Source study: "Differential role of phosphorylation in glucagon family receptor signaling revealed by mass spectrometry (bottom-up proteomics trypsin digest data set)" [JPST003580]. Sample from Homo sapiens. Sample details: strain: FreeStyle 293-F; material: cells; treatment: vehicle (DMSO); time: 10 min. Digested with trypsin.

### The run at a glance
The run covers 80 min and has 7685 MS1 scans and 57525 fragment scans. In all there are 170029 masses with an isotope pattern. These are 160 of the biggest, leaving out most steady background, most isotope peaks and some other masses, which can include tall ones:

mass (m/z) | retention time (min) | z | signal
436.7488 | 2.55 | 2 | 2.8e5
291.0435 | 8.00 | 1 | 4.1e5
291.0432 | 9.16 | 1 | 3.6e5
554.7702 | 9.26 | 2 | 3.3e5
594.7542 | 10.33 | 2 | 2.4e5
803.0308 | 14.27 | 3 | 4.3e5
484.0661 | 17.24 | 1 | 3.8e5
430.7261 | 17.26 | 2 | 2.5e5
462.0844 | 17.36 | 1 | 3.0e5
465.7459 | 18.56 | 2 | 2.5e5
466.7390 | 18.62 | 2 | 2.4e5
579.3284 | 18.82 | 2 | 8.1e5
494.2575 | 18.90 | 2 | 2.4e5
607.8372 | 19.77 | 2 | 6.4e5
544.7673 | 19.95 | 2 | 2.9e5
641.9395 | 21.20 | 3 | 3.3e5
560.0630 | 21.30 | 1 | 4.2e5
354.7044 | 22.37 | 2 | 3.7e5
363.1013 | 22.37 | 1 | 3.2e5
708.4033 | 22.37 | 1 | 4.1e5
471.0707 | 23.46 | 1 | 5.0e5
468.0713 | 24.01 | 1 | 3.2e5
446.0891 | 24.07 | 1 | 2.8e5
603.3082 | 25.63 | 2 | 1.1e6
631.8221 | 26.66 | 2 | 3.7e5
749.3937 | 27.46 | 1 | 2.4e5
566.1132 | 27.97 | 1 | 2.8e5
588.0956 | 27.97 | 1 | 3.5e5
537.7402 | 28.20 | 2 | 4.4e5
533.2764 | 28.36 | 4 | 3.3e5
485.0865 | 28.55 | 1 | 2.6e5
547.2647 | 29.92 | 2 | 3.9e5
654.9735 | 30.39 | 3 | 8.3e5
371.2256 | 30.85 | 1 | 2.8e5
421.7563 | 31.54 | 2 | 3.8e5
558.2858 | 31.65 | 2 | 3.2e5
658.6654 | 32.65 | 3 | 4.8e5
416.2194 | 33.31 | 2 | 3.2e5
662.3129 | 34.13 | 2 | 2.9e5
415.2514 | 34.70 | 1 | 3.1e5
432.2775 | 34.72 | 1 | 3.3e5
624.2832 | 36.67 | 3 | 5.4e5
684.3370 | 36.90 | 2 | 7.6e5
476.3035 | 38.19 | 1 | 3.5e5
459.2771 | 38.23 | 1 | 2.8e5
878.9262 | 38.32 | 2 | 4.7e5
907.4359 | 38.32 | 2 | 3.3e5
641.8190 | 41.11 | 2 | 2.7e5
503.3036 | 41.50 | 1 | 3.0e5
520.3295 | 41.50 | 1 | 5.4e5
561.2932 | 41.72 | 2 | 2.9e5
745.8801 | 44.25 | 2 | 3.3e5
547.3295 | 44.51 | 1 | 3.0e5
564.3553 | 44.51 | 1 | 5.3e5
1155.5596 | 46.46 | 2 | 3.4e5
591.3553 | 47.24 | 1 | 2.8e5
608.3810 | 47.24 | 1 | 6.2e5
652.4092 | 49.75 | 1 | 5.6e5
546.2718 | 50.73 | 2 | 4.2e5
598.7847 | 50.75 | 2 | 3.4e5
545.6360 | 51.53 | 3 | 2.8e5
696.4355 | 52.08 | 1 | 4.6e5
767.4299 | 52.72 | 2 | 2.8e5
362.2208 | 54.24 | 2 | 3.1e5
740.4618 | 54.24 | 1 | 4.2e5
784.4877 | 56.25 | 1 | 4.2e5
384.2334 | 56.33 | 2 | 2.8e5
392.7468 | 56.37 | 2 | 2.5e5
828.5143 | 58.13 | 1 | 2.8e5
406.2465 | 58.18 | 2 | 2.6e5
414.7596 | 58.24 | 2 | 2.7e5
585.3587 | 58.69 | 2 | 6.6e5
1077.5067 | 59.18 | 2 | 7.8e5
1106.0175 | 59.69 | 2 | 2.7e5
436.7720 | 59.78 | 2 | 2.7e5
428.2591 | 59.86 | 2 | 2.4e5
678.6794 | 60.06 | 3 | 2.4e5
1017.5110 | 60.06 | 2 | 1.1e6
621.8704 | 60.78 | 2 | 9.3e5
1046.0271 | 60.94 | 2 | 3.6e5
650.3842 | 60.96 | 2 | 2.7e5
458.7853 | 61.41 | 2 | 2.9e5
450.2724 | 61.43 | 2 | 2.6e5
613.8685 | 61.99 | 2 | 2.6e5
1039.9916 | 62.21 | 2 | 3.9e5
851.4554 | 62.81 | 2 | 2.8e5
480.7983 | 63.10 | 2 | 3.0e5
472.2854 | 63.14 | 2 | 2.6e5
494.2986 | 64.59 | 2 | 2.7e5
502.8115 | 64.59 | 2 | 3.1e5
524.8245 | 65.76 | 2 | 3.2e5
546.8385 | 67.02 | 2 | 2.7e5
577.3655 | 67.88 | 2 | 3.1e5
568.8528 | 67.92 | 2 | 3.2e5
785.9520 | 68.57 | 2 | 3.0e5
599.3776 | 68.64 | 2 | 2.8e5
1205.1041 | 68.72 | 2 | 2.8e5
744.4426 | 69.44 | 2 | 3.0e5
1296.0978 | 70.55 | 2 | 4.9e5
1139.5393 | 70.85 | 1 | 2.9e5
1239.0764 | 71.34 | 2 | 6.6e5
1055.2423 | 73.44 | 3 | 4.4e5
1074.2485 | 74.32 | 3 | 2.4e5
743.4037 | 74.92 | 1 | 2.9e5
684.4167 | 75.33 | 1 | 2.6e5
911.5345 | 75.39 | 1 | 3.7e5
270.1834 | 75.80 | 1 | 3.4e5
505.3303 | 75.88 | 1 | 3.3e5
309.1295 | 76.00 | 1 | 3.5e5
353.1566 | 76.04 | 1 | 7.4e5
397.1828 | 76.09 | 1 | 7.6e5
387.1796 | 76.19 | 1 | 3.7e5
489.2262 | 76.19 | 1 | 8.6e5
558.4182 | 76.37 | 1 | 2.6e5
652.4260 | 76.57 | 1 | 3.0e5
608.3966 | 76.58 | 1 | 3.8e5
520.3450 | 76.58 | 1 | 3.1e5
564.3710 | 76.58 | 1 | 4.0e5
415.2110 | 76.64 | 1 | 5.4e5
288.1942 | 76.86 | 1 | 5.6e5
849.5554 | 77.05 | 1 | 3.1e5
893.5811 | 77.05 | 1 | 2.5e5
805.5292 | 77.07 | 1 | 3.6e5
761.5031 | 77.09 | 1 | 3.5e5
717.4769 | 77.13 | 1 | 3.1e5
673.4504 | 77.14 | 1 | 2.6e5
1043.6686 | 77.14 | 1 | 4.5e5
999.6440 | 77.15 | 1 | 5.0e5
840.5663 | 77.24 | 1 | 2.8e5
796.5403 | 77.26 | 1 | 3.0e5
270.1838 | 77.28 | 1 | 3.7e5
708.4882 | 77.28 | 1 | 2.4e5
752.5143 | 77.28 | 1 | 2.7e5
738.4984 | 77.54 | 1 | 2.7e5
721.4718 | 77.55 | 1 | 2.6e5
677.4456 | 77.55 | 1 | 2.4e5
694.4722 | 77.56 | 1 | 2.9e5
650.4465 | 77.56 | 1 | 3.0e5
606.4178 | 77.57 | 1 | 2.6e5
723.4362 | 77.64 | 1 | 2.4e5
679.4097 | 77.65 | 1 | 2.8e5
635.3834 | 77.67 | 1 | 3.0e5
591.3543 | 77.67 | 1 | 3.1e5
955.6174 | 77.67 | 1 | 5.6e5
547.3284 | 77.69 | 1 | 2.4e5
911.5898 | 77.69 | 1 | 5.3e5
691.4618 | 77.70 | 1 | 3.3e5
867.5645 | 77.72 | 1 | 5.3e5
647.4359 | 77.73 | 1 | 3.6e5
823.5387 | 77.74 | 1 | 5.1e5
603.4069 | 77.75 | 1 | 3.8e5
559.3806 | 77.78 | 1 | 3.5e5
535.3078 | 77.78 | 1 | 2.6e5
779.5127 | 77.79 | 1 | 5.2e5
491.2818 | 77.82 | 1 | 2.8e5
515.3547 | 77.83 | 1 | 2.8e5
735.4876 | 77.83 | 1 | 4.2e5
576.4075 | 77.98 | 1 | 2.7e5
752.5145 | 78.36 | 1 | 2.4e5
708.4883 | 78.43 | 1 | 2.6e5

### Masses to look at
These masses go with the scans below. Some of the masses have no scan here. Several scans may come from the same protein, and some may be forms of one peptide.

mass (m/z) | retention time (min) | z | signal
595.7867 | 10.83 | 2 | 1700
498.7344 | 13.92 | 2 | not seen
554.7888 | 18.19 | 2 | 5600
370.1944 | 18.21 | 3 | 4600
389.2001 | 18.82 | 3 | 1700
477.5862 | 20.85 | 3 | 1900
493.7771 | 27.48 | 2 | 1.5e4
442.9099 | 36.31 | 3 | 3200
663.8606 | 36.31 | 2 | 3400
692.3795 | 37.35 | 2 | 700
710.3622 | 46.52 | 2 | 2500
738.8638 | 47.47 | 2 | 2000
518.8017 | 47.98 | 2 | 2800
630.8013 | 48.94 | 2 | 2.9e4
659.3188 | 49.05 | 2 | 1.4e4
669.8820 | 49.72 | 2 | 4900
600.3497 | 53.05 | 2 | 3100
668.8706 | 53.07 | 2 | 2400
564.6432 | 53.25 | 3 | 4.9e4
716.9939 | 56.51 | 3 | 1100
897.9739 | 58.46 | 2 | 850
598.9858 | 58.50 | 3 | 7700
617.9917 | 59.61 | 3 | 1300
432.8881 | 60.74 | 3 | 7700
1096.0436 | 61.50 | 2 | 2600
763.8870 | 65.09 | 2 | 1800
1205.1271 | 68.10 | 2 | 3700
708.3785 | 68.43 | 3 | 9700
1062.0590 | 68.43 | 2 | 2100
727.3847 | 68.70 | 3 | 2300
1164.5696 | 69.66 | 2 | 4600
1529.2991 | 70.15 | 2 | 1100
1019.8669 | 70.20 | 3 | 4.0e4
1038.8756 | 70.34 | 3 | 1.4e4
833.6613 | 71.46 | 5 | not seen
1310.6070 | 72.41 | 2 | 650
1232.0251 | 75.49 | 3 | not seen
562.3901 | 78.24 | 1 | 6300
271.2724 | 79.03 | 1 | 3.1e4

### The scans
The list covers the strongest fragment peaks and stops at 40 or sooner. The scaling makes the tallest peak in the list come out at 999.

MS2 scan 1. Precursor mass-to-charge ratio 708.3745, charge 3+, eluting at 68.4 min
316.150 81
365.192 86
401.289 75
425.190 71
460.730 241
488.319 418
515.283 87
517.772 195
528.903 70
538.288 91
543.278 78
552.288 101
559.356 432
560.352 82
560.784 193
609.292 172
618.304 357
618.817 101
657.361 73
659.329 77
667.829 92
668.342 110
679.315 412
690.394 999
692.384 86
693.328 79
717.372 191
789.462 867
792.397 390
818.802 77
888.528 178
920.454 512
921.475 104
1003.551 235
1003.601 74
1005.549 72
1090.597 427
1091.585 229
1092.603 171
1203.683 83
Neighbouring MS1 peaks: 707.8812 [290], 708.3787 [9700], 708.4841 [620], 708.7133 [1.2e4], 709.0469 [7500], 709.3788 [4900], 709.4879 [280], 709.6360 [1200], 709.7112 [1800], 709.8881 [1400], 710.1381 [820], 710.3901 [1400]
Fragment assignments:
  401.289 y3 +LLR
  488.319 y4 +S
  559.356 y5 +A
  690.394 y6 +M
  789.462 y7 +V
  888.528 y8 +V
  1003.551 y9 +D
  1090.597 y10 +S
  1203.683 y11 +I
  365.192 b3 +VQH
  679.315 b6 +QDA
  792.397 b7 +L
  920.454 b8 +Q
  460.730 b8(2+)
  560.784 b10(2+) +IS
  618.304 b11(2+) +D
  667.829 b12(2+) +V
  717.372 b13(2+) +V
  657.361 y12-H2O(2+)
  609.292 b11-H2O(2+)
  659.329 b12-NH3(2+)
  316.150 int(ISD)
First choice: VQHQDALQISDVVMASLLR 99%
Source protein: Importin subunit beta-1 (KPNB1, Q14974)

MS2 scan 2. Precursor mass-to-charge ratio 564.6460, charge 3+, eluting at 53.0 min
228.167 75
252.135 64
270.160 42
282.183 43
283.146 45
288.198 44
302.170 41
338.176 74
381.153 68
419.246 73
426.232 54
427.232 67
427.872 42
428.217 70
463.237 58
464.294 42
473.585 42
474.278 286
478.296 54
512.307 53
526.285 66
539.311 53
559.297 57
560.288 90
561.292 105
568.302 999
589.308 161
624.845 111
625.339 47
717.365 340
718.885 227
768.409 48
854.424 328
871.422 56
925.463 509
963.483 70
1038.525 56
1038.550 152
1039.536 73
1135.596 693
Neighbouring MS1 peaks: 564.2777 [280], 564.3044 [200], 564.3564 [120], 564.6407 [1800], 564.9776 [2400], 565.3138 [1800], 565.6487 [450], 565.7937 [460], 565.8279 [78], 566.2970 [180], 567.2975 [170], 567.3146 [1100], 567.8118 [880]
Fragment assignments:
  589.308 y4
  717.365 y5 +Q
  854.424 y6 +H
First choice: [Carbamidomethyl]-QQAVLLKHQERER 30% / QQAVLLK[Carbamidomethyl]HQERER 10% / other 60%
The site of the modification is ambiguous.
Source protein: Bromodomain adjacent to zinc finger domain protein 2B (BAZ2B, Q9UIF8), if the peptide is right

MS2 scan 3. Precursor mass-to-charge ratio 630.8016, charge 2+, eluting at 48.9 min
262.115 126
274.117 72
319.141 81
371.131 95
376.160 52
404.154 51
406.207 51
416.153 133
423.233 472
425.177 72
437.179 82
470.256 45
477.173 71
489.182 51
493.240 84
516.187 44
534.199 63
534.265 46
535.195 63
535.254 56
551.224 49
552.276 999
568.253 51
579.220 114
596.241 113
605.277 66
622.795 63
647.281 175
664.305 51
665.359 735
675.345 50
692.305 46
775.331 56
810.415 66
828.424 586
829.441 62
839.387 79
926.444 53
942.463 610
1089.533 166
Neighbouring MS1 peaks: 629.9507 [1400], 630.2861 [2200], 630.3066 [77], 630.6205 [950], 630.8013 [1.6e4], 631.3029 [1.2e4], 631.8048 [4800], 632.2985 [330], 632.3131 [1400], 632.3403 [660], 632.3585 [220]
Fragment assignments:
  423.233 y3 +FTR
  552.276 y4 +E
  665.359 y5 +I
  828.424 y6 +Y
  942.463 y7 +N
  1089.533 y8 +F
  319.141 b3 +GNF
  596.241 b5 +NY
  406.207 y3-NH3
  534.265 y4-H2O
  535.254 y4-NH3
  810.415 y6-H2O
  416.153 b4-NH3
  579.220 b5-NH3
  692.305 b6-NH3
  568.253 a5
  262.115 int(NF)
  376.160 int(NFN)
  425.177 int(FNY)
First choice: GNFNYIEFTR 99%
Source protein: Myosin regulatory light chain 12A (MYL12A, P19105) (or a close relative)

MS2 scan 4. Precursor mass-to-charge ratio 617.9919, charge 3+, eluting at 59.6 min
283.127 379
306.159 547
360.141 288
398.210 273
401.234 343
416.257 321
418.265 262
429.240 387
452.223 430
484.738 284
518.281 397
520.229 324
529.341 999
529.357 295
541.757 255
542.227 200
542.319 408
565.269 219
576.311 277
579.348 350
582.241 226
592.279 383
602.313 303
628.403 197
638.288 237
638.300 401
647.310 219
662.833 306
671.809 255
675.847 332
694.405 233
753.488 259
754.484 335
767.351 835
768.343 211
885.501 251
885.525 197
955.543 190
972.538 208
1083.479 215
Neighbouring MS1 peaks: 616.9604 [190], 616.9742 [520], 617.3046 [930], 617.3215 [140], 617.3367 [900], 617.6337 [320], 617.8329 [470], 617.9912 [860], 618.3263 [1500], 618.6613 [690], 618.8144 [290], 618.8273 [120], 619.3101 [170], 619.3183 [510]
Fragment assignments:
  416.257 y3 +QIR
  529.341 y4 +L
  885.525 y7 +DQL
  972.538 y8 +S
  452.223 b4
  638.300 b5 +W
  767.351 b6 +E
  541.757 b9(2+) +ISD
First choice: [Carbamidomethyl]-SVHAWEISDQLLQIR 65% / SVH[Carbamidomethyl]AWEISDQLLQIR 5% / other 30%
The site of the modification is ambiguous.
Source protein: Transportin-3 (TNPO3, Q9Y5L0), if the peptide is right

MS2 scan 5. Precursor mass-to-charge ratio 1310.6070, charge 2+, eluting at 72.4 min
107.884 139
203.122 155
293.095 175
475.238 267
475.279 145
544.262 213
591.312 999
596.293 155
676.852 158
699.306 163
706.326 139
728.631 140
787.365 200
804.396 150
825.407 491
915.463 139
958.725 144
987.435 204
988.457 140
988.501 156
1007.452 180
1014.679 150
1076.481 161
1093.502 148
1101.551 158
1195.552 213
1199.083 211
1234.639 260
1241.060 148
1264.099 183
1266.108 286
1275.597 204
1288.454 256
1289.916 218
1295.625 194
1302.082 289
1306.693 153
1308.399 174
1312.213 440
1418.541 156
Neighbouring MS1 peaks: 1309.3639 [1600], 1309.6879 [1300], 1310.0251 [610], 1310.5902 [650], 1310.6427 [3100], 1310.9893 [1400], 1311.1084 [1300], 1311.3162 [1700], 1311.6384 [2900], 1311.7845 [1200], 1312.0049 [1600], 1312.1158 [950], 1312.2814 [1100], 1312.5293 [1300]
Fragment assignments:
  591.312 y5
  825.407 y7 +SF
  1101.551 y9 +IY
  1195.552 y21(2+)
  475.238 b4
  804.396 b7 +SLE
  1275.597 b12
  544.262 b5-H2O
  203.122 a2
  1302.082 prec-NH3(2+)
First choice: MVMISLEGEDGLDEIYSFSESLR 90%
Source protein: X-ray repair cross-complementing protein 5 (XRCC5, P13010)

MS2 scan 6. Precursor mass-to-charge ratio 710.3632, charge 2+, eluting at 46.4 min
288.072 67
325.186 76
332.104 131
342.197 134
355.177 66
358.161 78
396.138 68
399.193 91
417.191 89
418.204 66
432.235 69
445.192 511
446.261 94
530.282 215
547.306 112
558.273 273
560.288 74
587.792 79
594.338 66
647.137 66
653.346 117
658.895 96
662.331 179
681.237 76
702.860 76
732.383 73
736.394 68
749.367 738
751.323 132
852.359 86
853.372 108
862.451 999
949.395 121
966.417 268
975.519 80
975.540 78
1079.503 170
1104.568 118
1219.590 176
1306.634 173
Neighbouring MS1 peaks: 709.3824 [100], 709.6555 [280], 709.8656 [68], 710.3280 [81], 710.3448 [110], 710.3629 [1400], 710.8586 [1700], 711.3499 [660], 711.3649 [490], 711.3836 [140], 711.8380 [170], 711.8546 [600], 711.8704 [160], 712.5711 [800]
Fragment assignments:
  446.261 y4
  547.306 y5 +T
  662.331 y6 +D
  749.367 y7 +S
  862.451 y8 +L
  975.540 y9 +I
  1104.568 y10 +E
  1219.590 y11 +D
  1306.634 y12 +S
  445.192 b4
  558.273 b5 +I
  530.282 y5-NH3
  653.346 b6-H2O
  358.161 int(DEI)
First choice: ISDEILSDTIGEK 99%
Source protein: Transmembrane protein 184C (TMEM184C, Q9NVA4)

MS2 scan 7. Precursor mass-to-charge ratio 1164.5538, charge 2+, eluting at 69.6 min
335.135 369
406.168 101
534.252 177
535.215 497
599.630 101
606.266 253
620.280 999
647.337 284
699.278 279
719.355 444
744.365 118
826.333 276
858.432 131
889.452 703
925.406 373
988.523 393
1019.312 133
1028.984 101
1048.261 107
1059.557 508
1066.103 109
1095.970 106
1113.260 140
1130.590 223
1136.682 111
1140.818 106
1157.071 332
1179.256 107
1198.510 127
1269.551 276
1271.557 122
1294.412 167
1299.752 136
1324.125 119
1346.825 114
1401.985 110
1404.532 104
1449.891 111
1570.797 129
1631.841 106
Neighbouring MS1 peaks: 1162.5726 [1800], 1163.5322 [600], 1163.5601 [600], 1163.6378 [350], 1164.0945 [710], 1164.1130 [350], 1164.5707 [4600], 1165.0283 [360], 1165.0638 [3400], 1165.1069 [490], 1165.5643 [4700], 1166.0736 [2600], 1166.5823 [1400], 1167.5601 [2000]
Fragment assignments:
  620.280 y5
  719.355 y6 +V
  889.452 y8 +GL
  988.523 y9 +V
  1059.557 y10 +A
  1130.590 y11 +A
  335.135 b2 +[Carbamidomethyl]-NY
  406.168 b3 +A
  535.215 b4 +E
  826.333 b6 +YQ
  925.406 b7 +V
  1198.510 b9 +C[Carbamidomethyl]L
  1269.551 b10 +A
First choice: [Carbamidomethyl]-NYAEYQVC[Carbamidomethyl]LAAVGLVGDLC[Carbamidomethyl]R 75% / other 25%
Source protein: Importin subunit beta-1 (KPNB1, Q14974), if the peptide is right

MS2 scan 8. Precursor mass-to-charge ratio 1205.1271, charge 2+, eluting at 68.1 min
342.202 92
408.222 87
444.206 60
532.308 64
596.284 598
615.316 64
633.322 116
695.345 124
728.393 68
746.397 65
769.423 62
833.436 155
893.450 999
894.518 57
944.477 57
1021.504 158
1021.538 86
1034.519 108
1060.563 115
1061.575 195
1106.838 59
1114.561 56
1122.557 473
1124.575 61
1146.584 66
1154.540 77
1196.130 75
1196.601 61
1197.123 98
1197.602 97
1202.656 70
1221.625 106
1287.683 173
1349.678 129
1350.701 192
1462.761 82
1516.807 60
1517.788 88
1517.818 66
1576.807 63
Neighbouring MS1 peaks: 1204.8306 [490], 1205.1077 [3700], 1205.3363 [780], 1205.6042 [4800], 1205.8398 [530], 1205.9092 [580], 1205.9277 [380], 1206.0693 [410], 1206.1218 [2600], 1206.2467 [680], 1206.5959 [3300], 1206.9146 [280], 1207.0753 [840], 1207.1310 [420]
Fragment assignments:
  408.222 y3 +NFK
  596.284 y5 +GM
  695.345 y6 +V
  893.450 y8 +PT
  1021.504 y9 +Q
  1122.557 y10 +T
  1221.625 y11 +V
  1349.678 y12 +Q
  1462.761 y13 +L
  1576.807 y14 +N
  1034.519 y19(2+)
  342.202 b3 +LLD
  633.322 b6 +FGS
  746.397 b7 +L
  833.436 b8 +S
  1060.563 b10 +NL
  1287.683 b12 +QV
  1516.807 b14 +TQ
  615.316 b6-H2O
  728.393 b7-H2O
  1196.130 prec-H2O(2+)
  1196.601 prec-NH3(2+)
  1517.818 b14+i
First choice: LLDFGSLSNLQVTQPTVGMNFK 99%
Source protein: Small ribosomal subunit protein eS17 (RPS17, P08708)

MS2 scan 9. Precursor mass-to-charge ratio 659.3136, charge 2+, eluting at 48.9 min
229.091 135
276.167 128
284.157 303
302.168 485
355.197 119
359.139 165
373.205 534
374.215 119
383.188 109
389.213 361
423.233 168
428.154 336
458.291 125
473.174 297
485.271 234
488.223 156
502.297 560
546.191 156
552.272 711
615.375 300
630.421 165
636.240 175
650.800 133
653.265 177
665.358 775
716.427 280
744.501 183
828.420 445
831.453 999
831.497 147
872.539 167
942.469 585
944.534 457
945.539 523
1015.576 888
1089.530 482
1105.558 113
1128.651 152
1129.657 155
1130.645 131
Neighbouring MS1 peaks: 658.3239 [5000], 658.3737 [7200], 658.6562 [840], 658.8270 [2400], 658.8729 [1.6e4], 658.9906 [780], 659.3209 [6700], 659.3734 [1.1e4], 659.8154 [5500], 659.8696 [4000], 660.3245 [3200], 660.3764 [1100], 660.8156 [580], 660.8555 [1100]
Fragment assignments:
  276.167 y2 +TR
  423.233 y3 +F
  552.272 y4 +E
  665.358 y5 +I
  828.420 y6 +Y
  942.469 y7 +N
  1089.530 y8 +F
  229.091 b2 +[Carbamidomethyl]-GN
  653.265 b5 +FNY
  473.174 b4-NH3
  636.240 b5-NH3
  650.800 prec-NH3(2+)
First choice: [Carbamidomethyl]-GNFNYIEFTR 30% / other 70%
Source protein: Myosin regulatory light chain 12A (MYL12A, P19105) (or a close relative), if the peptide is right

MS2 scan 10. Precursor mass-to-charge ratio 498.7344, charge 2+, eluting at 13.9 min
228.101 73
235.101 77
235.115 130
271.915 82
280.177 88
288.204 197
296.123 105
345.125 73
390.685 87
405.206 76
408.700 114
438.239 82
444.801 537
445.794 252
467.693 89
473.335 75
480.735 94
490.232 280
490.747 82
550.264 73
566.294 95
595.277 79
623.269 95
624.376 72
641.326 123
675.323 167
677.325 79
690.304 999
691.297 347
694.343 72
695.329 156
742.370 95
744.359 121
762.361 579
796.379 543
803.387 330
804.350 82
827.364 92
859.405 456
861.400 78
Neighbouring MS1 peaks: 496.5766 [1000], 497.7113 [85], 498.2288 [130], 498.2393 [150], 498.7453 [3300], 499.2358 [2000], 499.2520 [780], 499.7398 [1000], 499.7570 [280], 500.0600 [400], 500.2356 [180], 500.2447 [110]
Fragment assignments:
  288.204 y2 +LR
  675.323 y5 +EEE
  762.361 y6 +S
  859.405 y7 +P
  235.115 b2 +HP
  744.359 y6-H2O
  804.350 b7-H2O
  490.232 prec-NH3(2+)
First choice: HPSEEELR 90%
Source protein: Transmembrane protein 161A (TMEM161A, Q9NX61)

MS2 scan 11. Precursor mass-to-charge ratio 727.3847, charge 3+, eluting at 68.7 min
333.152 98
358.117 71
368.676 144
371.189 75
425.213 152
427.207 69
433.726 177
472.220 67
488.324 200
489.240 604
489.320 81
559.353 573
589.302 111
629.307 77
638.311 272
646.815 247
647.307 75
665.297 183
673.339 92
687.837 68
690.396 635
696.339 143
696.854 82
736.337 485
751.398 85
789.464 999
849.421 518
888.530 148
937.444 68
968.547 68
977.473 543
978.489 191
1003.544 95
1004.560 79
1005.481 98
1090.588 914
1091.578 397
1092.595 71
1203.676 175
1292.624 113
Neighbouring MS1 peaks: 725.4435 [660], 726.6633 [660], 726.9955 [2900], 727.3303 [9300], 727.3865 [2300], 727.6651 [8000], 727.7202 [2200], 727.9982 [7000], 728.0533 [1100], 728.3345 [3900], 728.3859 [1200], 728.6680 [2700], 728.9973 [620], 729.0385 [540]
Fragment assignments:
  488.324 y4
  559.353 y5 +A
  690.396 y6 +M
  789.464 y7 +V
  888.530 y8 +V
  1003.544 y9 +D
  1090.588 y10 +S
  1203.676 y11 +I
  665.297 b5
  333.152 b5(2+)
  736.337 b6 +A
  368.676 b6(2+)
  849.421 b7 +L
  425.213 b7(2+)
  977.473 b8 +Q
  489.240 b8(2+)
  589.302 b10(2+) +IS
  1292.624 b11 +D
  646.815 b11(2+)
  696.339 b12(2+) +V
  638.311 b11-NH3(2+)
  687.837 b12-NH3(2+)
First choice: [Carbamidomethyl]-VQHQDALQISDVVMASLLR 35% / VQH[Carbamidomethyl]QDALQISDVVMASLLR 25% / other 40%
The site of the modification is ambiguous.
Source protein: Importin subunit beta-1 (KPNB1, Q14974), if the peptide is right

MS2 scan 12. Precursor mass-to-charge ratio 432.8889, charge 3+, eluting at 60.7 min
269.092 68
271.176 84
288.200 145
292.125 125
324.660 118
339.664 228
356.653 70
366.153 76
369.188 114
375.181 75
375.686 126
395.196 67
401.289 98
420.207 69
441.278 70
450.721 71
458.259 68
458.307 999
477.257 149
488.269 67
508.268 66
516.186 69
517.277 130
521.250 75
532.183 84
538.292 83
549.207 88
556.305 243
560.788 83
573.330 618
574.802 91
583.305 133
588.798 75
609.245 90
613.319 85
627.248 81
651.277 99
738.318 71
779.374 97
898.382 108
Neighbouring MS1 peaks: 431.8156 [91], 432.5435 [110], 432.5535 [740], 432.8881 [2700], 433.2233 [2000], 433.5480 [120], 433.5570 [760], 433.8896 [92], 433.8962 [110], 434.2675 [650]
Fragment assignments:
  288.200 y2 +LR
  458.307 y4 +AV
  651.277 b5
  738.318 b6 +S
  271.176 y2-NH3
  441.278 y4-NH3
First choice: [Carbamidomethyl]-MSFVESTAVLR 65% / other 35%
Source protein: Titin (TTN, Q8WZ42), if the peptide is right

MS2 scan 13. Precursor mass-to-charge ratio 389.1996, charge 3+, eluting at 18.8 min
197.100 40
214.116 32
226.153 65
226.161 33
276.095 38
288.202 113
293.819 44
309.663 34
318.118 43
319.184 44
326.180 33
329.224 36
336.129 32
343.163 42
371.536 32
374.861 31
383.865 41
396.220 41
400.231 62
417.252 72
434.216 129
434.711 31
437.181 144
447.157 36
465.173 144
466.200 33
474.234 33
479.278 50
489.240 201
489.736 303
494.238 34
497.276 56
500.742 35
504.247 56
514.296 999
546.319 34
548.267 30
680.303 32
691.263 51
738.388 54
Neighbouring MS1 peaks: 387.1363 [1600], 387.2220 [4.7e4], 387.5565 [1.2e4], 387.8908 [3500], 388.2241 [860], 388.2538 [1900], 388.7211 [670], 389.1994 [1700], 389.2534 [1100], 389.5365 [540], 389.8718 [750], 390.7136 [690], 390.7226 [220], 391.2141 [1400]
Fragment assignments:
  288.202 y2 +LR
  417.252 y3 +E
  514.296 y4 +P
  326.180 y5(2+) +H
  738.388 y6 +S
  434.216 y7(2+) +E
  497.276 y4-NH3
  489.240 y8-H2O(2+)
  489.736 y8-NH3(2+)
First choice: [Carbamidomethyl]-IQESHPELR 75% / other 25%
Source protein: Sideroflexin-1 (SFXN1, Q9H9B4), if the peptide is right

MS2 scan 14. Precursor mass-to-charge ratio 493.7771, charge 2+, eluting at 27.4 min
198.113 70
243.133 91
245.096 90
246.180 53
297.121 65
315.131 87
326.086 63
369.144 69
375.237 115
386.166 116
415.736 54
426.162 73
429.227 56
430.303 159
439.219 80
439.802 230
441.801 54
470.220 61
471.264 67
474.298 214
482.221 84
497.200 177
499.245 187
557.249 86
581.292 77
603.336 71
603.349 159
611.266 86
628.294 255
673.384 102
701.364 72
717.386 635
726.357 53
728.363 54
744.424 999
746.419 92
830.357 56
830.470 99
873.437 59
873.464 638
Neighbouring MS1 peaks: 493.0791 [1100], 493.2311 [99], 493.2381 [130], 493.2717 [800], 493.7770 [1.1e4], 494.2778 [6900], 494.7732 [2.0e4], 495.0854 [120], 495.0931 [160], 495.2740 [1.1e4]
Fragment assignments:
  246.180 y2 +VK
  430.303 y4 +AL
  673.384 y6 +NE
  744.424 y7 +A
  873.464 y8 +E
  243.133 b2 +IE
  557.249 b5 +ANE
  628.294 b6 +A
  611.266 b6-NH3
  315.131 int(EAN)
  386.166 int(ANEA)
First choice: IEANEALVK 99%
Source protein: ATP synthase F(1) complex subunit delta, mitochondrial (ATP5F1D, P30049)

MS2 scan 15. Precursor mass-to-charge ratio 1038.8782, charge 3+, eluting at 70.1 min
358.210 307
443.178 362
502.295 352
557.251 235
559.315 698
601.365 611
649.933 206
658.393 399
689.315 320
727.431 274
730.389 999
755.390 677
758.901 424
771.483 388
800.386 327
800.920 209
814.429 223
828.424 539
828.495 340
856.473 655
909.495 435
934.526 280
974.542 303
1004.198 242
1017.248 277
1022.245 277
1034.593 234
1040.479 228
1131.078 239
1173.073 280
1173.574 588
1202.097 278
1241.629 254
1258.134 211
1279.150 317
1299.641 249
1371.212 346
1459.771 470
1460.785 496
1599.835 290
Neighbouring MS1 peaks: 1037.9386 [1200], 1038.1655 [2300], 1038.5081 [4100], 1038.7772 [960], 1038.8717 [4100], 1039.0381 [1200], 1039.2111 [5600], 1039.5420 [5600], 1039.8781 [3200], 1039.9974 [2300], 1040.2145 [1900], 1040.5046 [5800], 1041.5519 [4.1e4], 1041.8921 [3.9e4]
Fragment assignments:
  502.295 y5
  601.365 y6 +V
  934.526 y9 +YGI
  1459.771 y14
  730.389 y14(2+)
  727.431 b6
  856.473 b7 +E
  828.424 b14(2+)
  358.210 int(PLF)
  443.178 int(EPSE)
  689.315 int(PADELY)
  1460.785 y14+i
First choice: [Carbamidomethyl]-KLDVTIEPSEEPLFPADELYGIVGANLK 35% / other 65%
Source protein: Methylcrotonoyl-CoA carboxylase beta chain, mitochondrial (MCCC2, Q9HCC0), if the peptide is right

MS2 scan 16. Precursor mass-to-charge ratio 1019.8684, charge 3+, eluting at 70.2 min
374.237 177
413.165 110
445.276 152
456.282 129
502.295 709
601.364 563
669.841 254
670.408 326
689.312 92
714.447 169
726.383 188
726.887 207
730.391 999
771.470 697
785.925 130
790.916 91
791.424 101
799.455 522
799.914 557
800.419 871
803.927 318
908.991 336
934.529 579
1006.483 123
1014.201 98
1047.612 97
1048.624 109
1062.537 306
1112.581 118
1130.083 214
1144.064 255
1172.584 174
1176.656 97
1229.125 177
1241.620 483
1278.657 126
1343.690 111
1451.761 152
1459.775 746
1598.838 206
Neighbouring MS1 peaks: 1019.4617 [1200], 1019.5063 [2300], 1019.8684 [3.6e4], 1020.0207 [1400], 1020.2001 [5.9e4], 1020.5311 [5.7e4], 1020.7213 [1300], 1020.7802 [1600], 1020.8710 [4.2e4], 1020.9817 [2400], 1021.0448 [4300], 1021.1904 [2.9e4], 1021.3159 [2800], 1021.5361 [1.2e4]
Fragment assignments:
  374.237 y3 +NLK
  445.276 y4 +A
  502.295 y5 +G
  601.364 y6 +V
  714.447 y7 +I
  771.470 y8 +G
  934.529 y9 +Y
  1047.612 y10 +L
  1176.656 y11 +E
  1459.775 y14 +PAD
  730.391 y14(2+)
  803.927 y15(2+) +F
  908.991 y17(2+) +PL
  1130.083 y21(2+)
  456.282 b4
  670.408 b6 +TI
  799.455 b7 +E
  1112.581 b10 +PSE
  1241.620 b11 +E
  669.841 b12(2+) +P
  1451.761 b13 +L
  726.383 b13(2+)
  1598.838 b14 +F
  799.914 b14(2+)
  1062.537 b19(2+)
  1144.064 b20(2+) +Y
  1172.584 b21(2+) +G
  1229.125 b22(2+) +I
  1278.657 b23(2+) +V
  790.916 b14-H2O(2+)
  1014.201 prec-NH3(3+)
  413.165 int(PADE)
  689.312 int(PADELY)
  726.887 b13(2+)+i
  791.424 b14-H2O(2+)+i
  800.419 b14(2+)+i
  1048.624 y10+i
First choice: KLDVTIEPSEEPLFPADELYGIVGANLK 99%
Source protein: Methylcrotonoyl-CoA carboxylase beta chain, mitochondrial (MCCC2, Q9HCC0)

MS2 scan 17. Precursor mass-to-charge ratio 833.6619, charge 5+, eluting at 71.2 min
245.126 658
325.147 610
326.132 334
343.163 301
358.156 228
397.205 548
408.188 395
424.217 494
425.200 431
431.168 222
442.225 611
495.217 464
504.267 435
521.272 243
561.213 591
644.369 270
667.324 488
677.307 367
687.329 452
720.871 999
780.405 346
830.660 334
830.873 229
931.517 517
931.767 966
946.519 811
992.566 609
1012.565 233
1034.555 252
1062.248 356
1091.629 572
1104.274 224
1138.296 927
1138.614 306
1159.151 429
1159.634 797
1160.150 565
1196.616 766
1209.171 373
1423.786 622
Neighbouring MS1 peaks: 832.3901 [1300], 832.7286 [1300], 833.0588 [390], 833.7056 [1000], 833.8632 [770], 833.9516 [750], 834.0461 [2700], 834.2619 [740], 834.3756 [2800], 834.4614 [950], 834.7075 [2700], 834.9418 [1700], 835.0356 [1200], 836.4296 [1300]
Fragment assignments:
  1159.151 y22(2+)
  1012.565 y29(3+)
  1104.274 y32(3+) +GAF
  343.163 b3 +QVD
  442.225 b4 +V
  325.147 b3-H2O
  326.132 b3-NH3
  424.217 b4-H2O
  425.200 b4-NH3
  521.272 b5-H2O
First choice: QVDVPTLTGAFGILAAH[Carbamidomethyl]VPTLQVLRPGLVVVHAEDGTTSK 20% / QVDVPTLTGAFGILAAHVPTLQVLRPGLVVVH[Carbamidomethyl]AEDGTTSK 5% / other 75%
The site of the modification is ambiguous.
Source protein: ATP synthase F(1) complex subunit delta, mitochondrial (ATP5F1D, P30049), if the peptide is right

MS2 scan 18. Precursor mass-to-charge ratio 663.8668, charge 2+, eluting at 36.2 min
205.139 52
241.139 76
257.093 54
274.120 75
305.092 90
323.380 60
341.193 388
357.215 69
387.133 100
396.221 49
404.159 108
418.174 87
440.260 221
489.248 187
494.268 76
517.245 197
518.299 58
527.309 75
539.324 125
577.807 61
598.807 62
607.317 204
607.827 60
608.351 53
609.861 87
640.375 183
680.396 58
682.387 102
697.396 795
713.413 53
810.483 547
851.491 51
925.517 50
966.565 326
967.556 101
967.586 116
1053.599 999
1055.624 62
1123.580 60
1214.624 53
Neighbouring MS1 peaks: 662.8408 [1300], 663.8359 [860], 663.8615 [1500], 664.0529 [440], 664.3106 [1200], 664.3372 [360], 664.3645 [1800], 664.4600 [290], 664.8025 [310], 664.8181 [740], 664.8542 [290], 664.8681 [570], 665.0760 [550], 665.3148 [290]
Fragment assignments:
  341.193 y3 +HGK
  440.260 y4 +V
  539.324 y5 +V
  640.375 y6 +T
  697.396 y7 +G
  810.483 y8 +L
  966.565 y10 +GV
  1053.599 y11 +S
  527.309 y11(2+)
  607.317 y12(2+) +C[Carbamidomethyl]
  274.120 b2 +LC[Carbamidomethyl]
  418.174 b4 +SG
  517.245 b5 +V
  1123.580 b11
  518.299 y11-H2O(2+)
  598.807 y12-NH3(2+)
  489.248 a5
  305.092 int(C[Carbamidomethyl]SG)
  404.159 int(C[Carbamidomethyl]SGV)
First choice: LC[Carbamidomethyl]SGVLGTVVHGK 90%
Source protein: Mitochondrial carrier homolog 2 (MTCH2, Q9Y6C9)

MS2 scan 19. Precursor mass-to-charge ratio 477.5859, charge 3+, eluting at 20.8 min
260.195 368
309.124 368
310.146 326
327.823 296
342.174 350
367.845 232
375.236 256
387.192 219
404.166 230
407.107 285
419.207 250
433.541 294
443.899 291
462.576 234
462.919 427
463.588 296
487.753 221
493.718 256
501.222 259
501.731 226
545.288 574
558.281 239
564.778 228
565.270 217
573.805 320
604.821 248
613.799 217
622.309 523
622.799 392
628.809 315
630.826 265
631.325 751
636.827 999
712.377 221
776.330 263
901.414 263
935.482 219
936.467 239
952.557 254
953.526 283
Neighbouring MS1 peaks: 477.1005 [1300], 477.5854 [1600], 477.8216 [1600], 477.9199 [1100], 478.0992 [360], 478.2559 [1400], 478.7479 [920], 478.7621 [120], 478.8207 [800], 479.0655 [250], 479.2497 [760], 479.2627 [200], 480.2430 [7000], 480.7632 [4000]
Fragment assignments:
  260.195 y2 +LK
  545.288 y9(2+)
  573.805 y10(2+) +G
  630.826 y11(2+) +N
  342.174 b3 +[Carbamidomethyl]-LNG
  935.482 y8-NH3
  622.309 y11-NH3(2+)
First choice: [Carbamidomethyl]-LNGHQLENHALK 30% / other 70%
Source protein: Insulin-like growth factor 2 mRNA-binding protein 1 (IGF2BP1, Q9NZI8), if the peptide is right

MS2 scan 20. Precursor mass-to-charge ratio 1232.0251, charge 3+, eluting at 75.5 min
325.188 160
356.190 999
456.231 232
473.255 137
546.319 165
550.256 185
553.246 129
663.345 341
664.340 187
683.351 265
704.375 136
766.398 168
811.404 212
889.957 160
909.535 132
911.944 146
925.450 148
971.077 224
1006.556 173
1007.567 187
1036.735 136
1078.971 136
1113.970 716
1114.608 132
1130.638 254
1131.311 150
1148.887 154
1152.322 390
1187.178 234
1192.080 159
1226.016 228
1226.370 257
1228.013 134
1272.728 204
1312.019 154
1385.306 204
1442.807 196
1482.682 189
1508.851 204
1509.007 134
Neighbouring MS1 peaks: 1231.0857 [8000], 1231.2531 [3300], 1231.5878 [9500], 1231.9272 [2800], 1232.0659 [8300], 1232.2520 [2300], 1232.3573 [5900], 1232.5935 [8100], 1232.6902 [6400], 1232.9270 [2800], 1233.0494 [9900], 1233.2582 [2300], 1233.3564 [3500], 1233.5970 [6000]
Fragment assignments:
  1006.556 y17(2+)
  1385.306 y24(2+)
  356.190 b3 +QNL
  811.404 b7
  925.450 b8 +N
  550.256 b5-NH3
  663.345 b6-NH3
  1226.016 prec-H2O(3+)
  1226.370 prec-NH3(3+)
  683.351 int(PNLMNL)
First choice: QNLPNLMNLIATIFVFAVVIYFQGFRVDLPIK 60% / other 40%
Source protein: Protein transport protein Sec61 subunit alpha isoform 1 (SEC61A1, P61619), if the peptide is right

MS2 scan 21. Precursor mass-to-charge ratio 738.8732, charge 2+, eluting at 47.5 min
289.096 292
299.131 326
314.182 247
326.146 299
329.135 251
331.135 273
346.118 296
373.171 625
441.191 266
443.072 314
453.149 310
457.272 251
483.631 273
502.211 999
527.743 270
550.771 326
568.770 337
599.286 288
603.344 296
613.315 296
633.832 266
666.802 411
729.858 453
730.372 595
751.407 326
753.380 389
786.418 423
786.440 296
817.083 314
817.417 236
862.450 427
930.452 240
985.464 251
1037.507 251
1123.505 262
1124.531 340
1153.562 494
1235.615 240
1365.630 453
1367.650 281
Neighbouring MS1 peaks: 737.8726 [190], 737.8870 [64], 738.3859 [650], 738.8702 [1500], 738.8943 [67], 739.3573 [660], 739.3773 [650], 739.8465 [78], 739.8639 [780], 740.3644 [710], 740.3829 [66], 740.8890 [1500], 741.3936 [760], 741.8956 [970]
Fragment assignments:
  862.450 y8
  373.171 b3 +[Carbamidomethyl]-ISD
  502.211 b4 +E
  930.452 b8
  729.858 prec-H2O(2+)
  730.372 prec-NH3(2+)
First choice: [Carbamidomethyl]-ISDEILSDTIGEK 40% / other 60%
Source protein: Transmembrane protein 184C (TMEM184C, Q9NVA4), if the peptide is right

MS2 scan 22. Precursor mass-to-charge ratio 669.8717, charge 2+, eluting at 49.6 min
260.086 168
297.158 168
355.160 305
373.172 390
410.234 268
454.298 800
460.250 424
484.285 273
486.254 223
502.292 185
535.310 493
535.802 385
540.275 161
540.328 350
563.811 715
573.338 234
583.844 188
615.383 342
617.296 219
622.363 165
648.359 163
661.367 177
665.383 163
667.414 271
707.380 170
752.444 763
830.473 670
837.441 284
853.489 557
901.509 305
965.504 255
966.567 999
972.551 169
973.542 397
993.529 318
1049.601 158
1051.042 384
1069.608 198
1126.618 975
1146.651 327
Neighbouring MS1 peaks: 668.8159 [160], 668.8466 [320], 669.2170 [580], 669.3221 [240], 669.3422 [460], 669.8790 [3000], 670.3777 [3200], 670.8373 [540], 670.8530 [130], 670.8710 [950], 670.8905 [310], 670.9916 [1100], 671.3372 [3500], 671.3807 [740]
Fragment assignments:
  502.292 y4
  615.383 y5 +I
  752.444 y6 +H
  853.489 y7 +T
  966.567 y8 +L
  540.328 y9(2+) +L
  583.844 y10(2+) +S
  260.086 b2 +[Carbamidomethyl]-DS
  373.172 b3 +L
  486.254 b4 +L
  837.441 b7 +THI
  965.504 b8 +Q
  540.275 b9(2+) +N
  484.285 y4-H2O
  355.160 b3-H2O
First choice: [Carbamidomethyl]-DSLLTHIQNLK 75% / D[Carbamidomethyl]SLLTHIQNLK 15%
The site of the modification is ambiguous.
Source protein: Transportin-3 (TNPO3, Q9Y5L0)

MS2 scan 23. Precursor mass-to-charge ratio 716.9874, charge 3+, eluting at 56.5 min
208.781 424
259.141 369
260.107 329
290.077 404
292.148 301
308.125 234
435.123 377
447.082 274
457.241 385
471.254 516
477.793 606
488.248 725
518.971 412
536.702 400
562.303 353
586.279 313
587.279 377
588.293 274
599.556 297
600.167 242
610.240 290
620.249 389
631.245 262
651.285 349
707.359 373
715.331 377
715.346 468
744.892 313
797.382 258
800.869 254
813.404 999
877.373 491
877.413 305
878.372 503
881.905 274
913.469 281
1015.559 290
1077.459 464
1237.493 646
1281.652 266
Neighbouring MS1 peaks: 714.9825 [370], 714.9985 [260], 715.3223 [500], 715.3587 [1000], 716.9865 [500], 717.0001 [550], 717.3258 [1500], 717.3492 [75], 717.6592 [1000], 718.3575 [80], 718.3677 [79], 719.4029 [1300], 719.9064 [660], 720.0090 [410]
Fragment assignments:
  488.248 y4
  877.373 y7 +TQC[Carbamidomethyl]
  1077.459 y9 +EA
  1237.493 y10 +C[Carbamidomethyl]
  586.279 b4
  813.404 b6 +QV
  259.141 y2-NH3
  631.245 y5-NH3
  610.240 y10-H2O(2+)
  878.372 y7+i
First choice: [Carbamidomethyl]-HFIMQVVC[Carbamidomethyl]EATQC[Carbamidomethyl]PDTR 30% / other 70%
Source protein: Importin subunit beta-1 (KPNB1, Q14974), if the peptide is right

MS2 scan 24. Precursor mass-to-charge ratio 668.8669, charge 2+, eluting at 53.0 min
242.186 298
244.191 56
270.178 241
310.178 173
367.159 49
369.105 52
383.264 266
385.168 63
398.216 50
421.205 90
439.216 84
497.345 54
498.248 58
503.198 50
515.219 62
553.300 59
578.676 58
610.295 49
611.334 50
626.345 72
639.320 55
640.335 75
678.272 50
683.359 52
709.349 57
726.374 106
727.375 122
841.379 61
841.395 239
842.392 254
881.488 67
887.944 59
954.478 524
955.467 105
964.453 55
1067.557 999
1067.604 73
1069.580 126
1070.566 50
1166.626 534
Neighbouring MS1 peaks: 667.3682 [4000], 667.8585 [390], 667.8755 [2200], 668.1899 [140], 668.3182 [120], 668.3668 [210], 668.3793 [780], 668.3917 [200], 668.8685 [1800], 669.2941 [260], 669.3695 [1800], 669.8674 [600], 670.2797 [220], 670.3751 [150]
Fragment assignments:
  310.178 y2 +YK
  439.216 y3 +E
  726.374 y6 +SSL
  841.395 y7 +D
  421.205 y7(2+)
  954.478 y8 +L
  1067.557 y9 +L
  1166.626 y10 +V
  270.178 b2 +[Carbamidomethyl]-IV
  383.264 b3 +L
  709.349 y6-NH3
  242.186 a2
  842.392 y7+i
First choice: [Carbamidomethyl]-IVLLDSSLEYK 85% / other 15%
Source protein: T-complex protein 1 subunit gamma (CCT3, P49368)

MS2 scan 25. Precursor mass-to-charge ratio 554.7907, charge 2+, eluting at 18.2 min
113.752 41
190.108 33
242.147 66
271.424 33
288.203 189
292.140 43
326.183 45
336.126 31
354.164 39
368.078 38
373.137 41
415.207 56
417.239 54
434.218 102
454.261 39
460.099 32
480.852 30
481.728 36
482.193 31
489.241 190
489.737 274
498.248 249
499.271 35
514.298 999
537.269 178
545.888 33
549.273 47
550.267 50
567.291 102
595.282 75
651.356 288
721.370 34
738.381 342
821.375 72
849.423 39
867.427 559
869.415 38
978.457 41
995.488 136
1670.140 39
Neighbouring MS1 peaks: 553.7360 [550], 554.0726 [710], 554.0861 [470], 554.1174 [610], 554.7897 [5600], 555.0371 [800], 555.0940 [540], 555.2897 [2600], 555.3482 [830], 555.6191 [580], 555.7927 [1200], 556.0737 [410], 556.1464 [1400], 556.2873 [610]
Fragment assignments:
  288.203 y2 +LR
  417.239 y3 +E
  514.298 y4 +P
  651.356 y5 +H
  326.183 y5(2+)
  738.381 y6 +S
  867.427 y7 +E
  434.218 y7(2+)
  995.488 y8 +Q
  498.248 y8(2+)
  242.147 b2 +IQ
  595.282 b5 +ESH
  821.375 b7 +PE
  721.370 y6-NH3
  849.423 y7-H2O
  978.457 y8-NH3
  489.241 y8-H2O(2+)
  489.737 y8-NH3(2+)
  354.164 b3-NH3
  567.291 a5
First choice: IQESHPELR 99%
Source protein: Sideroflexin-1 (SFXN1, Q9H9B4)

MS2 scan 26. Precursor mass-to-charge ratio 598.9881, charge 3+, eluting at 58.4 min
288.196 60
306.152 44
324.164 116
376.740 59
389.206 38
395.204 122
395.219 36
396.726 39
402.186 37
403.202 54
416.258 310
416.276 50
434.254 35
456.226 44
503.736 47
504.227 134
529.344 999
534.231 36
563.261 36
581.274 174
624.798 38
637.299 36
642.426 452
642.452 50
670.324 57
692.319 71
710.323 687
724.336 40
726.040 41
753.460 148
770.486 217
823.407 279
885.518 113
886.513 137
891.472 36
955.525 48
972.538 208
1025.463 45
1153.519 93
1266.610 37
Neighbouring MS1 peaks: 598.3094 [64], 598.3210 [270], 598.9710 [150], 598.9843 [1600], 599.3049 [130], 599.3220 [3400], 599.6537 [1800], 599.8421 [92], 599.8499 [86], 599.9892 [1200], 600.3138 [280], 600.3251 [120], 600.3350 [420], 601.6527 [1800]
Fragment assignments:
  416.258 y3 +QIR
  529.344 y4 +L
  642.426 y5 +L
  770.486 y6 +Q
  885.518 y7 +D
  972.538 y8 +S
  324.164 b3 +SVH
  395.204 b4 +A
  581.274 b5 +W
  710.323 b6 +E
  823.407 b7 +I
  1025.463 b9 +SD
  1153.519 b10 +Q
  1266.610 b11 +L
  753.460 y6-NH3
  434.254 y7-H2O(2+)
  955.525 y8-NH3
  306.152 b3-H2O
  692.319 b6-H2O
  403.202 b7-H2O(2+)
  504.227 b9-H2O(2+)
  624.798 b11-H2O(2+)
First choice: SVHAWEISDQLLQIR 99%
Source protein: Transportin-3 (TNPO3, Q9Y5L0)

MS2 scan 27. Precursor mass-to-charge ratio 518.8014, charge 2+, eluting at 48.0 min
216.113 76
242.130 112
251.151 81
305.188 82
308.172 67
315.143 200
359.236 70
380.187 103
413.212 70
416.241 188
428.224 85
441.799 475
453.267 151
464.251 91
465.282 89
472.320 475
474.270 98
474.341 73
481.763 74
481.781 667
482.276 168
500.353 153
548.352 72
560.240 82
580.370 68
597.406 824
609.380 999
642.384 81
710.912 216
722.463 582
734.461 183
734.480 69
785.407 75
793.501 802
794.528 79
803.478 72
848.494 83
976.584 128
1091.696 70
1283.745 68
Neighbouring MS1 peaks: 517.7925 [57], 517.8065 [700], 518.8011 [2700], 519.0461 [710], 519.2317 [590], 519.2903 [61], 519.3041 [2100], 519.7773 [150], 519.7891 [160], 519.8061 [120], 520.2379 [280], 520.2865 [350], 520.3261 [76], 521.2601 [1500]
Fragment assignments:
  359.236 y3 +LAR
  472.320 y4 +I
  609.380 y5 +H
  305.188 y5(2+)
  722.463 y6 +L
  793.501 y7 +A
  315.143 b2 +[Carbamidomethyl]-WA
  428.224 b3 +L
  216.113 a1
  251.151 int(LH)
First choice: [Carbamidomethyl]-WALHILAR 85% / other 15%
Source protein: Importin-7 (IPO7, O95373)

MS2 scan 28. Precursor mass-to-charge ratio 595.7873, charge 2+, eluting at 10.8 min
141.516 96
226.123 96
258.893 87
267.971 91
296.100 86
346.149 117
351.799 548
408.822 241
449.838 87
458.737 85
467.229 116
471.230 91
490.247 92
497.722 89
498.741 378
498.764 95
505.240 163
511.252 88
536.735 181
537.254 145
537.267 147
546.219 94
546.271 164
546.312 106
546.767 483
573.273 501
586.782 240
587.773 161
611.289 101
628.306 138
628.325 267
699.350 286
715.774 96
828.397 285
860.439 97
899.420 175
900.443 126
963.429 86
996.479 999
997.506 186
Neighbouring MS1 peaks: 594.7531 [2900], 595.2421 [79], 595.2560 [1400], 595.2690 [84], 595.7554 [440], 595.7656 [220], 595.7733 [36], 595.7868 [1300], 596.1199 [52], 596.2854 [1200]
Fragment assignments:
  628.325 y6
  699.350 y7 +A
  828.397 y8 +E
  899.420 y9 +A
  996.479 y10 +P
  498.741 y10(2+)
  611.289 y6-NH3
  586.782 prec-H2O(2+)
First choice: [Carbamidomethyl]-HPAEAPNNGAR 85% / H[Carbamidomethyl]PAEAPNNGAR 5%
The site of the modification is ambiguous.
Source protein: Insulin receptor substrate 4 (IRS4, O14654)

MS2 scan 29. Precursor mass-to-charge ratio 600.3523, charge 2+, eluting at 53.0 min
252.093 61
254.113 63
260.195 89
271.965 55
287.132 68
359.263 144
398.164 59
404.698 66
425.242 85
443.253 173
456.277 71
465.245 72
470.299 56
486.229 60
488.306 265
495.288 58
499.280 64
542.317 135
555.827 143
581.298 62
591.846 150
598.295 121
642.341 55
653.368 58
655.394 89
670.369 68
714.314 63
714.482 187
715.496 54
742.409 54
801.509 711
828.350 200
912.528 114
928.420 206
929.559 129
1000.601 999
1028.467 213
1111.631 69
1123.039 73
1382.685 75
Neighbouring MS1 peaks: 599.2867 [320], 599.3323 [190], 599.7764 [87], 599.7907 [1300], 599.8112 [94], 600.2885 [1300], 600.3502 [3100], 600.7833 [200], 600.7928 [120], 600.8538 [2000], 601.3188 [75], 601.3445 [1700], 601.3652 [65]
Fragment assignments:
  260.195 y2 +LK
  359.263 y3 +V
  488.306 y4 +E
  714.482 y6 +IL
  801.509 y7 +S
  929.559 y8 +Q
  1000.601 y9 +A
  486.229 b5
  470.299 y4-H2O
  912.528 y8-NH3
  456.277 y8-H2O(2+)
  1111.631 y10-NH3
  555.827 y10-H2O(2+)
  254.113 b3-NH3
  581.298 b6-H2O
  591.846 prec-NH3(2+)
  287.132 int(AQS)
First choice: AQAQSILEVLK 99%
Source protein: Zinc finger ZZ-type and EF-hand domain-containing protein 1 (ZZEF1, O43149)

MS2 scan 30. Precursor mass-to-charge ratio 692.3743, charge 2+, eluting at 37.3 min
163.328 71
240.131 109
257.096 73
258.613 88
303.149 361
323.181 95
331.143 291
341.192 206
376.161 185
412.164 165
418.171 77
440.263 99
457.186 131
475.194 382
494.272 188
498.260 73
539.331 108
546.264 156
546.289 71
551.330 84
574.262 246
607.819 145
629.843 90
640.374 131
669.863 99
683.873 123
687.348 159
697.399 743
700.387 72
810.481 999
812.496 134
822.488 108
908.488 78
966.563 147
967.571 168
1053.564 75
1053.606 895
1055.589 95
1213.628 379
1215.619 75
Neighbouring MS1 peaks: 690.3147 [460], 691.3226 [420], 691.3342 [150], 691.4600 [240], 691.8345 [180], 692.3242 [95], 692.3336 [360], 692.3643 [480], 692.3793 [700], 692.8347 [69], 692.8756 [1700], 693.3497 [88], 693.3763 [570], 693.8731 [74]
Against scan 18, this peptide measures about 57.01 Da heavier. Recurring here: scan 18's y3, y4, y5, y6, y7, y8, y10 and y11. Shifted by that mass: that scan's b2 to 331.143, b4 to 475.194, b5 to 574.262.
Fragment assignments:
  341.192 y3 +HGK
  440.263 y4 +V
  539.331 y5 +V
  640.374 y6 +T
  697.399 y7 +G
  810.481 y8 +L
  966.563 y10 +GV
  1053.606 y11 +S
  1213.628 y12 +C[Carbamidomethyl]
  331.143 b2 +[Carbamidomethyl]-LC[Carbamidomethyl]
  418.171 b3 +S
  475.194 b4 +G
  574.262 b5 +V
  687.348 b6 +L
  323.181 y3-H2O
  457.186 b4-H2O
  303.149 a2
  546.264 a5
  967.571 y10+i
First choice: [Carbamidomethyl]-LC[Carbamidomethyl]SGVLGTVVHGK 90%
Source protein: Mitochondrial carrier homolog 2 (MTCH2, Q9Y6C9)

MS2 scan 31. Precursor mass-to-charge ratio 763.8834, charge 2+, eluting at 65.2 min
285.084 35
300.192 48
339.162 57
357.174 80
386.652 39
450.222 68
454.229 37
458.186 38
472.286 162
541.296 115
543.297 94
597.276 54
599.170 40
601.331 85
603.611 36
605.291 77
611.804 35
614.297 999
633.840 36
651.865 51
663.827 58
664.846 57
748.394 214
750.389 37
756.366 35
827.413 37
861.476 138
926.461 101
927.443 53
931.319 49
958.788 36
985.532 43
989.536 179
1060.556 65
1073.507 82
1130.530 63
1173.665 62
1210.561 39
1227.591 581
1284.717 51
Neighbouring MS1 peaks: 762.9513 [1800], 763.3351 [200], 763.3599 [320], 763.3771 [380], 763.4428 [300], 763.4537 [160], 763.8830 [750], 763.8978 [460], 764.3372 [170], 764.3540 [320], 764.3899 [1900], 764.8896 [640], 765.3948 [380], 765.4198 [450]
Fragment assignments:
  450.222 y4
  597.276 y5 +F
  926.461 y8 +TDI
  1073.507 y9 +F
  1130.530 y10 +G
  1227.591 y11 +P
  614.297 y11(2+)
  663.827 y12(2+) +V
  300.192 b3 +SLV
  601.331 b6 +PGF
  1210.561 y11-NH3
  605.291 y11-H2O(2+)
First choice: SLVPGFTDIFSESK 99%
Source protein: Zinc finger ZZ-type and EF-hand domain-containing protein 1 (ZZEF1, O43149)

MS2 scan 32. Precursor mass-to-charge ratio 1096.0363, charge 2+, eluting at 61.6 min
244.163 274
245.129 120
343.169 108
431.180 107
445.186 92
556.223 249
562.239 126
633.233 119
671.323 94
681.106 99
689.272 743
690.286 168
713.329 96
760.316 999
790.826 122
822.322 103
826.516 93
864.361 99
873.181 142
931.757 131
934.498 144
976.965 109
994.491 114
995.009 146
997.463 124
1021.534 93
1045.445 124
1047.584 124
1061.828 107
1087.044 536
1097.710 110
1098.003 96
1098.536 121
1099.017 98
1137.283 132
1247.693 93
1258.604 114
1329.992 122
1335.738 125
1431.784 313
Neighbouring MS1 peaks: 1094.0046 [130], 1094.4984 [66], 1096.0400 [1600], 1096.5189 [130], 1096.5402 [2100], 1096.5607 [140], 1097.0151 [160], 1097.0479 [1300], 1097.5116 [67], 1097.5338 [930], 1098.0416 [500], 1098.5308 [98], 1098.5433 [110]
Fragment assignments:
  244.163 y2 +PK
  934.498 y8
  1047.584 y9 +L
  1247.693 y11 +TV
  1431.784 y13 +PS
  689.272 b5
  760.316 b6 +A
  1045.445 b9 +PST
  1087.044 prec-H2O(2+)
  556.223 int(PEEEA)
First choice: [Carbamidomethyl]-FPEEEAPSTVLSQNLFTPK 35% / other 65%
Source protein: Dolichyl-diphosphooligosaccharide--protein glycosyltransferase subunit 2 (RPN2, P04844), if the peptide is right

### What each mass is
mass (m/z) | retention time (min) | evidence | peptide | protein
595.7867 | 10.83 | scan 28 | [Carbamidomethyl]-HPAEAPNNGAR (site uncertain) | IRS4
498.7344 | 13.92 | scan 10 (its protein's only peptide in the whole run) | HPSEEELR | TMEM161A (rests on one peptide)
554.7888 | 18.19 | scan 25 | IQESHPELR | SFXN1
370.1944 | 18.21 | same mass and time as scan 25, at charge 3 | IQESHPELR | SFXN1
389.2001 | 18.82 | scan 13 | [Carbamidomethyl]-IQESHPELR (uncertain) | SFXN1, if the peptide is right
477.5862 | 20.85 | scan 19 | [Carbamidomethyl]-LNGHQLENHALK (only a guess) | IGF2BP1, if the peptide is right
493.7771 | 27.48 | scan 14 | IEANEALVK | ATP5F1D
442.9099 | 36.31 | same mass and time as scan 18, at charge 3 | LC[Carbamidomethyl]SGVLGTVVHGK | MTCH2
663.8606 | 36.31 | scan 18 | LC[Carbamidomethyl]SGVLGTVVHGK | MTCH2
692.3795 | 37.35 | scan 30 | [Carbamidomethyl]-LC[Carbamidomethyl]SGVLGTVVHGK | MTCH2
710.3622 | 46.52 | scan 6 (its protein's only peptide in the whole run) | ISDEILSDTIGEK | TMEM184C (rests on one peptide)
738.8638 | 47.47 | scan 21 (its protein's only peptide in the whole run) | [Carbamidomethyl]-ISDEILSDTIGEK (only a guess) | TMEM184C, if the peptide is right (rests on one peptide)
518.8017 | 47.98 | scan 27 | [Carbamidomethyl]-WALHILAR | IPO7
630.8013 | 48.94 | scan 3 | GNFNYIEFTR | MYL12A (or a close relative)
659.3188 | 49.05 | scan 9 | [Carbamidomethyl]-GNFNYIEFTR (only a guess) | MYL12A (or a close relative), if the peptide is right
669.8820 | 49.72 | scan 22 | [Carbamidomethyl]-DSLLTHIQNLK (site uncertain) | TNPO3
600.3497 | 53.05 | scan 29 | AQAQSILEVLK | ZZEF1
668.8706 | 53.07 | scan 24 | [Carbamidomethyl]-IVLLDSSLEYK | CCT3
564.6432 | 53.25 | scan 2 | [Carbamidomethyl]-QQAVLLKHQERER (only a guess) | BAZ2B, if the peptide is right
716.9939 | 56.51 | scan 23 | [Carbamidomethyl]-HFIMQVVC[Carbamidomethyl]EATQC[Carbamidomethyl]PDTR (only a guess) | KPNB1, if the peptide is right
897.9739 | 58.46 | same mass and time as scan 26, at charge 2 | SVHAWEISDQLLQIR | TNPO3
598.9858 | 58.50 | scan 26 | SVHAWEISDQLLQIR | TNPO3
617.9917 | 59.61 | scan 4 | [Carbamidomethyl]-SVHAWEISDQLLQIR (uncertain) | TNPO3, if the peptide is right
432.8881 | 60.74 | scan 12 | [Carbamidomethyl]-MSFVESTAVLR (uncertain) | TTN, if the peptide is right
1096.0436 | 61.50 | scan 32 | [Carbamidomethyl]-FPEEEAPSTVLSQNLFTPK (only a guess) | RPN2, if the peptide is right
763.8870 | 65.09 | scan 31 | SLVPGFTDIFSESK | ZZEF1
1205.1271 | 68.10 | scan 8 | LLDFGSLSNLQVTQPTVGMNFK | RPS17
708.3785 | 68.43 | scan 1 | VQHQDALQISDVVMASLLR | KPNB1
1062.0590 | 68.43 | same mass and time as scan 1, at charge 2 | VQHQDALQISDVVMASLLR | KPNB1
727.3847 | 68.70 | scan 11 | [Carbamidomethyl]-VQHQDALQISDVVMASLLR (only a guess) | KPNB1, if the peptide is right
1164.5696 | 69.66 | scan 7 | [Carbamidomethyl]-NYAEYQVC[Carbamidomethyl]LAAVGLVGDLC[Carbamidomethyl]R (uncertain) | KPNB1, if the peptide is right
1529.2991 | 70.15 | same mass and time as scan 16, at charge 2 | KLDVTIEPSEEPLFPADELYGIVGANLK | MCCC2
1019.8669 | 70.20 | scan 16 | KLDVTIEPSEEPLFPADELYGIVGANLK | MCCC2
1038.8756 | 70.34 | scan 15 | [Carbamidomethyl]-KLDVTIEPSEEPLFPADELYGIVGANLK (only a guess) | MCCC2, if the peptide is right
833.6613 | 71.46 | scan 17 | QVDVPTLTGAFGILAAH[Carbamidomethyl]VPTLQVLRPGLVVVHAEDGTTSK (only a guess) | ATP5F1D, if the peptide is right
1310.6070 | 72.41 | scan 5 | MVMISLEGEDGLDEIYSFSESLR | XRCC5
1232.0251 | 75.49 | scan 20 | QNLPNLMNLIATIFVFAVVIYFQGFRVDLPIK (uncertain) | SEC61A1, if the peptide is right
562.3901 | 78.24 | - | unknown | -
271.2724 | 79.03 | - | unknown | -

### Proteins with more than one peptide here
- Scans 22 and 26: 2 peptides of Transportin-3 (TNPO3, Q9Y5L0). These scans cover residues 40-54 and 88-98 of its 923 residues. Scan 4 may belong here too.
- Scans 29 and 31: 2 peptides of Zinc finger ZZ-type and EF-hand domain-containing protein 1 (ZZEF1, O43149). These scans cover residues 163-176 and 1583-1593 of its 2961 residues.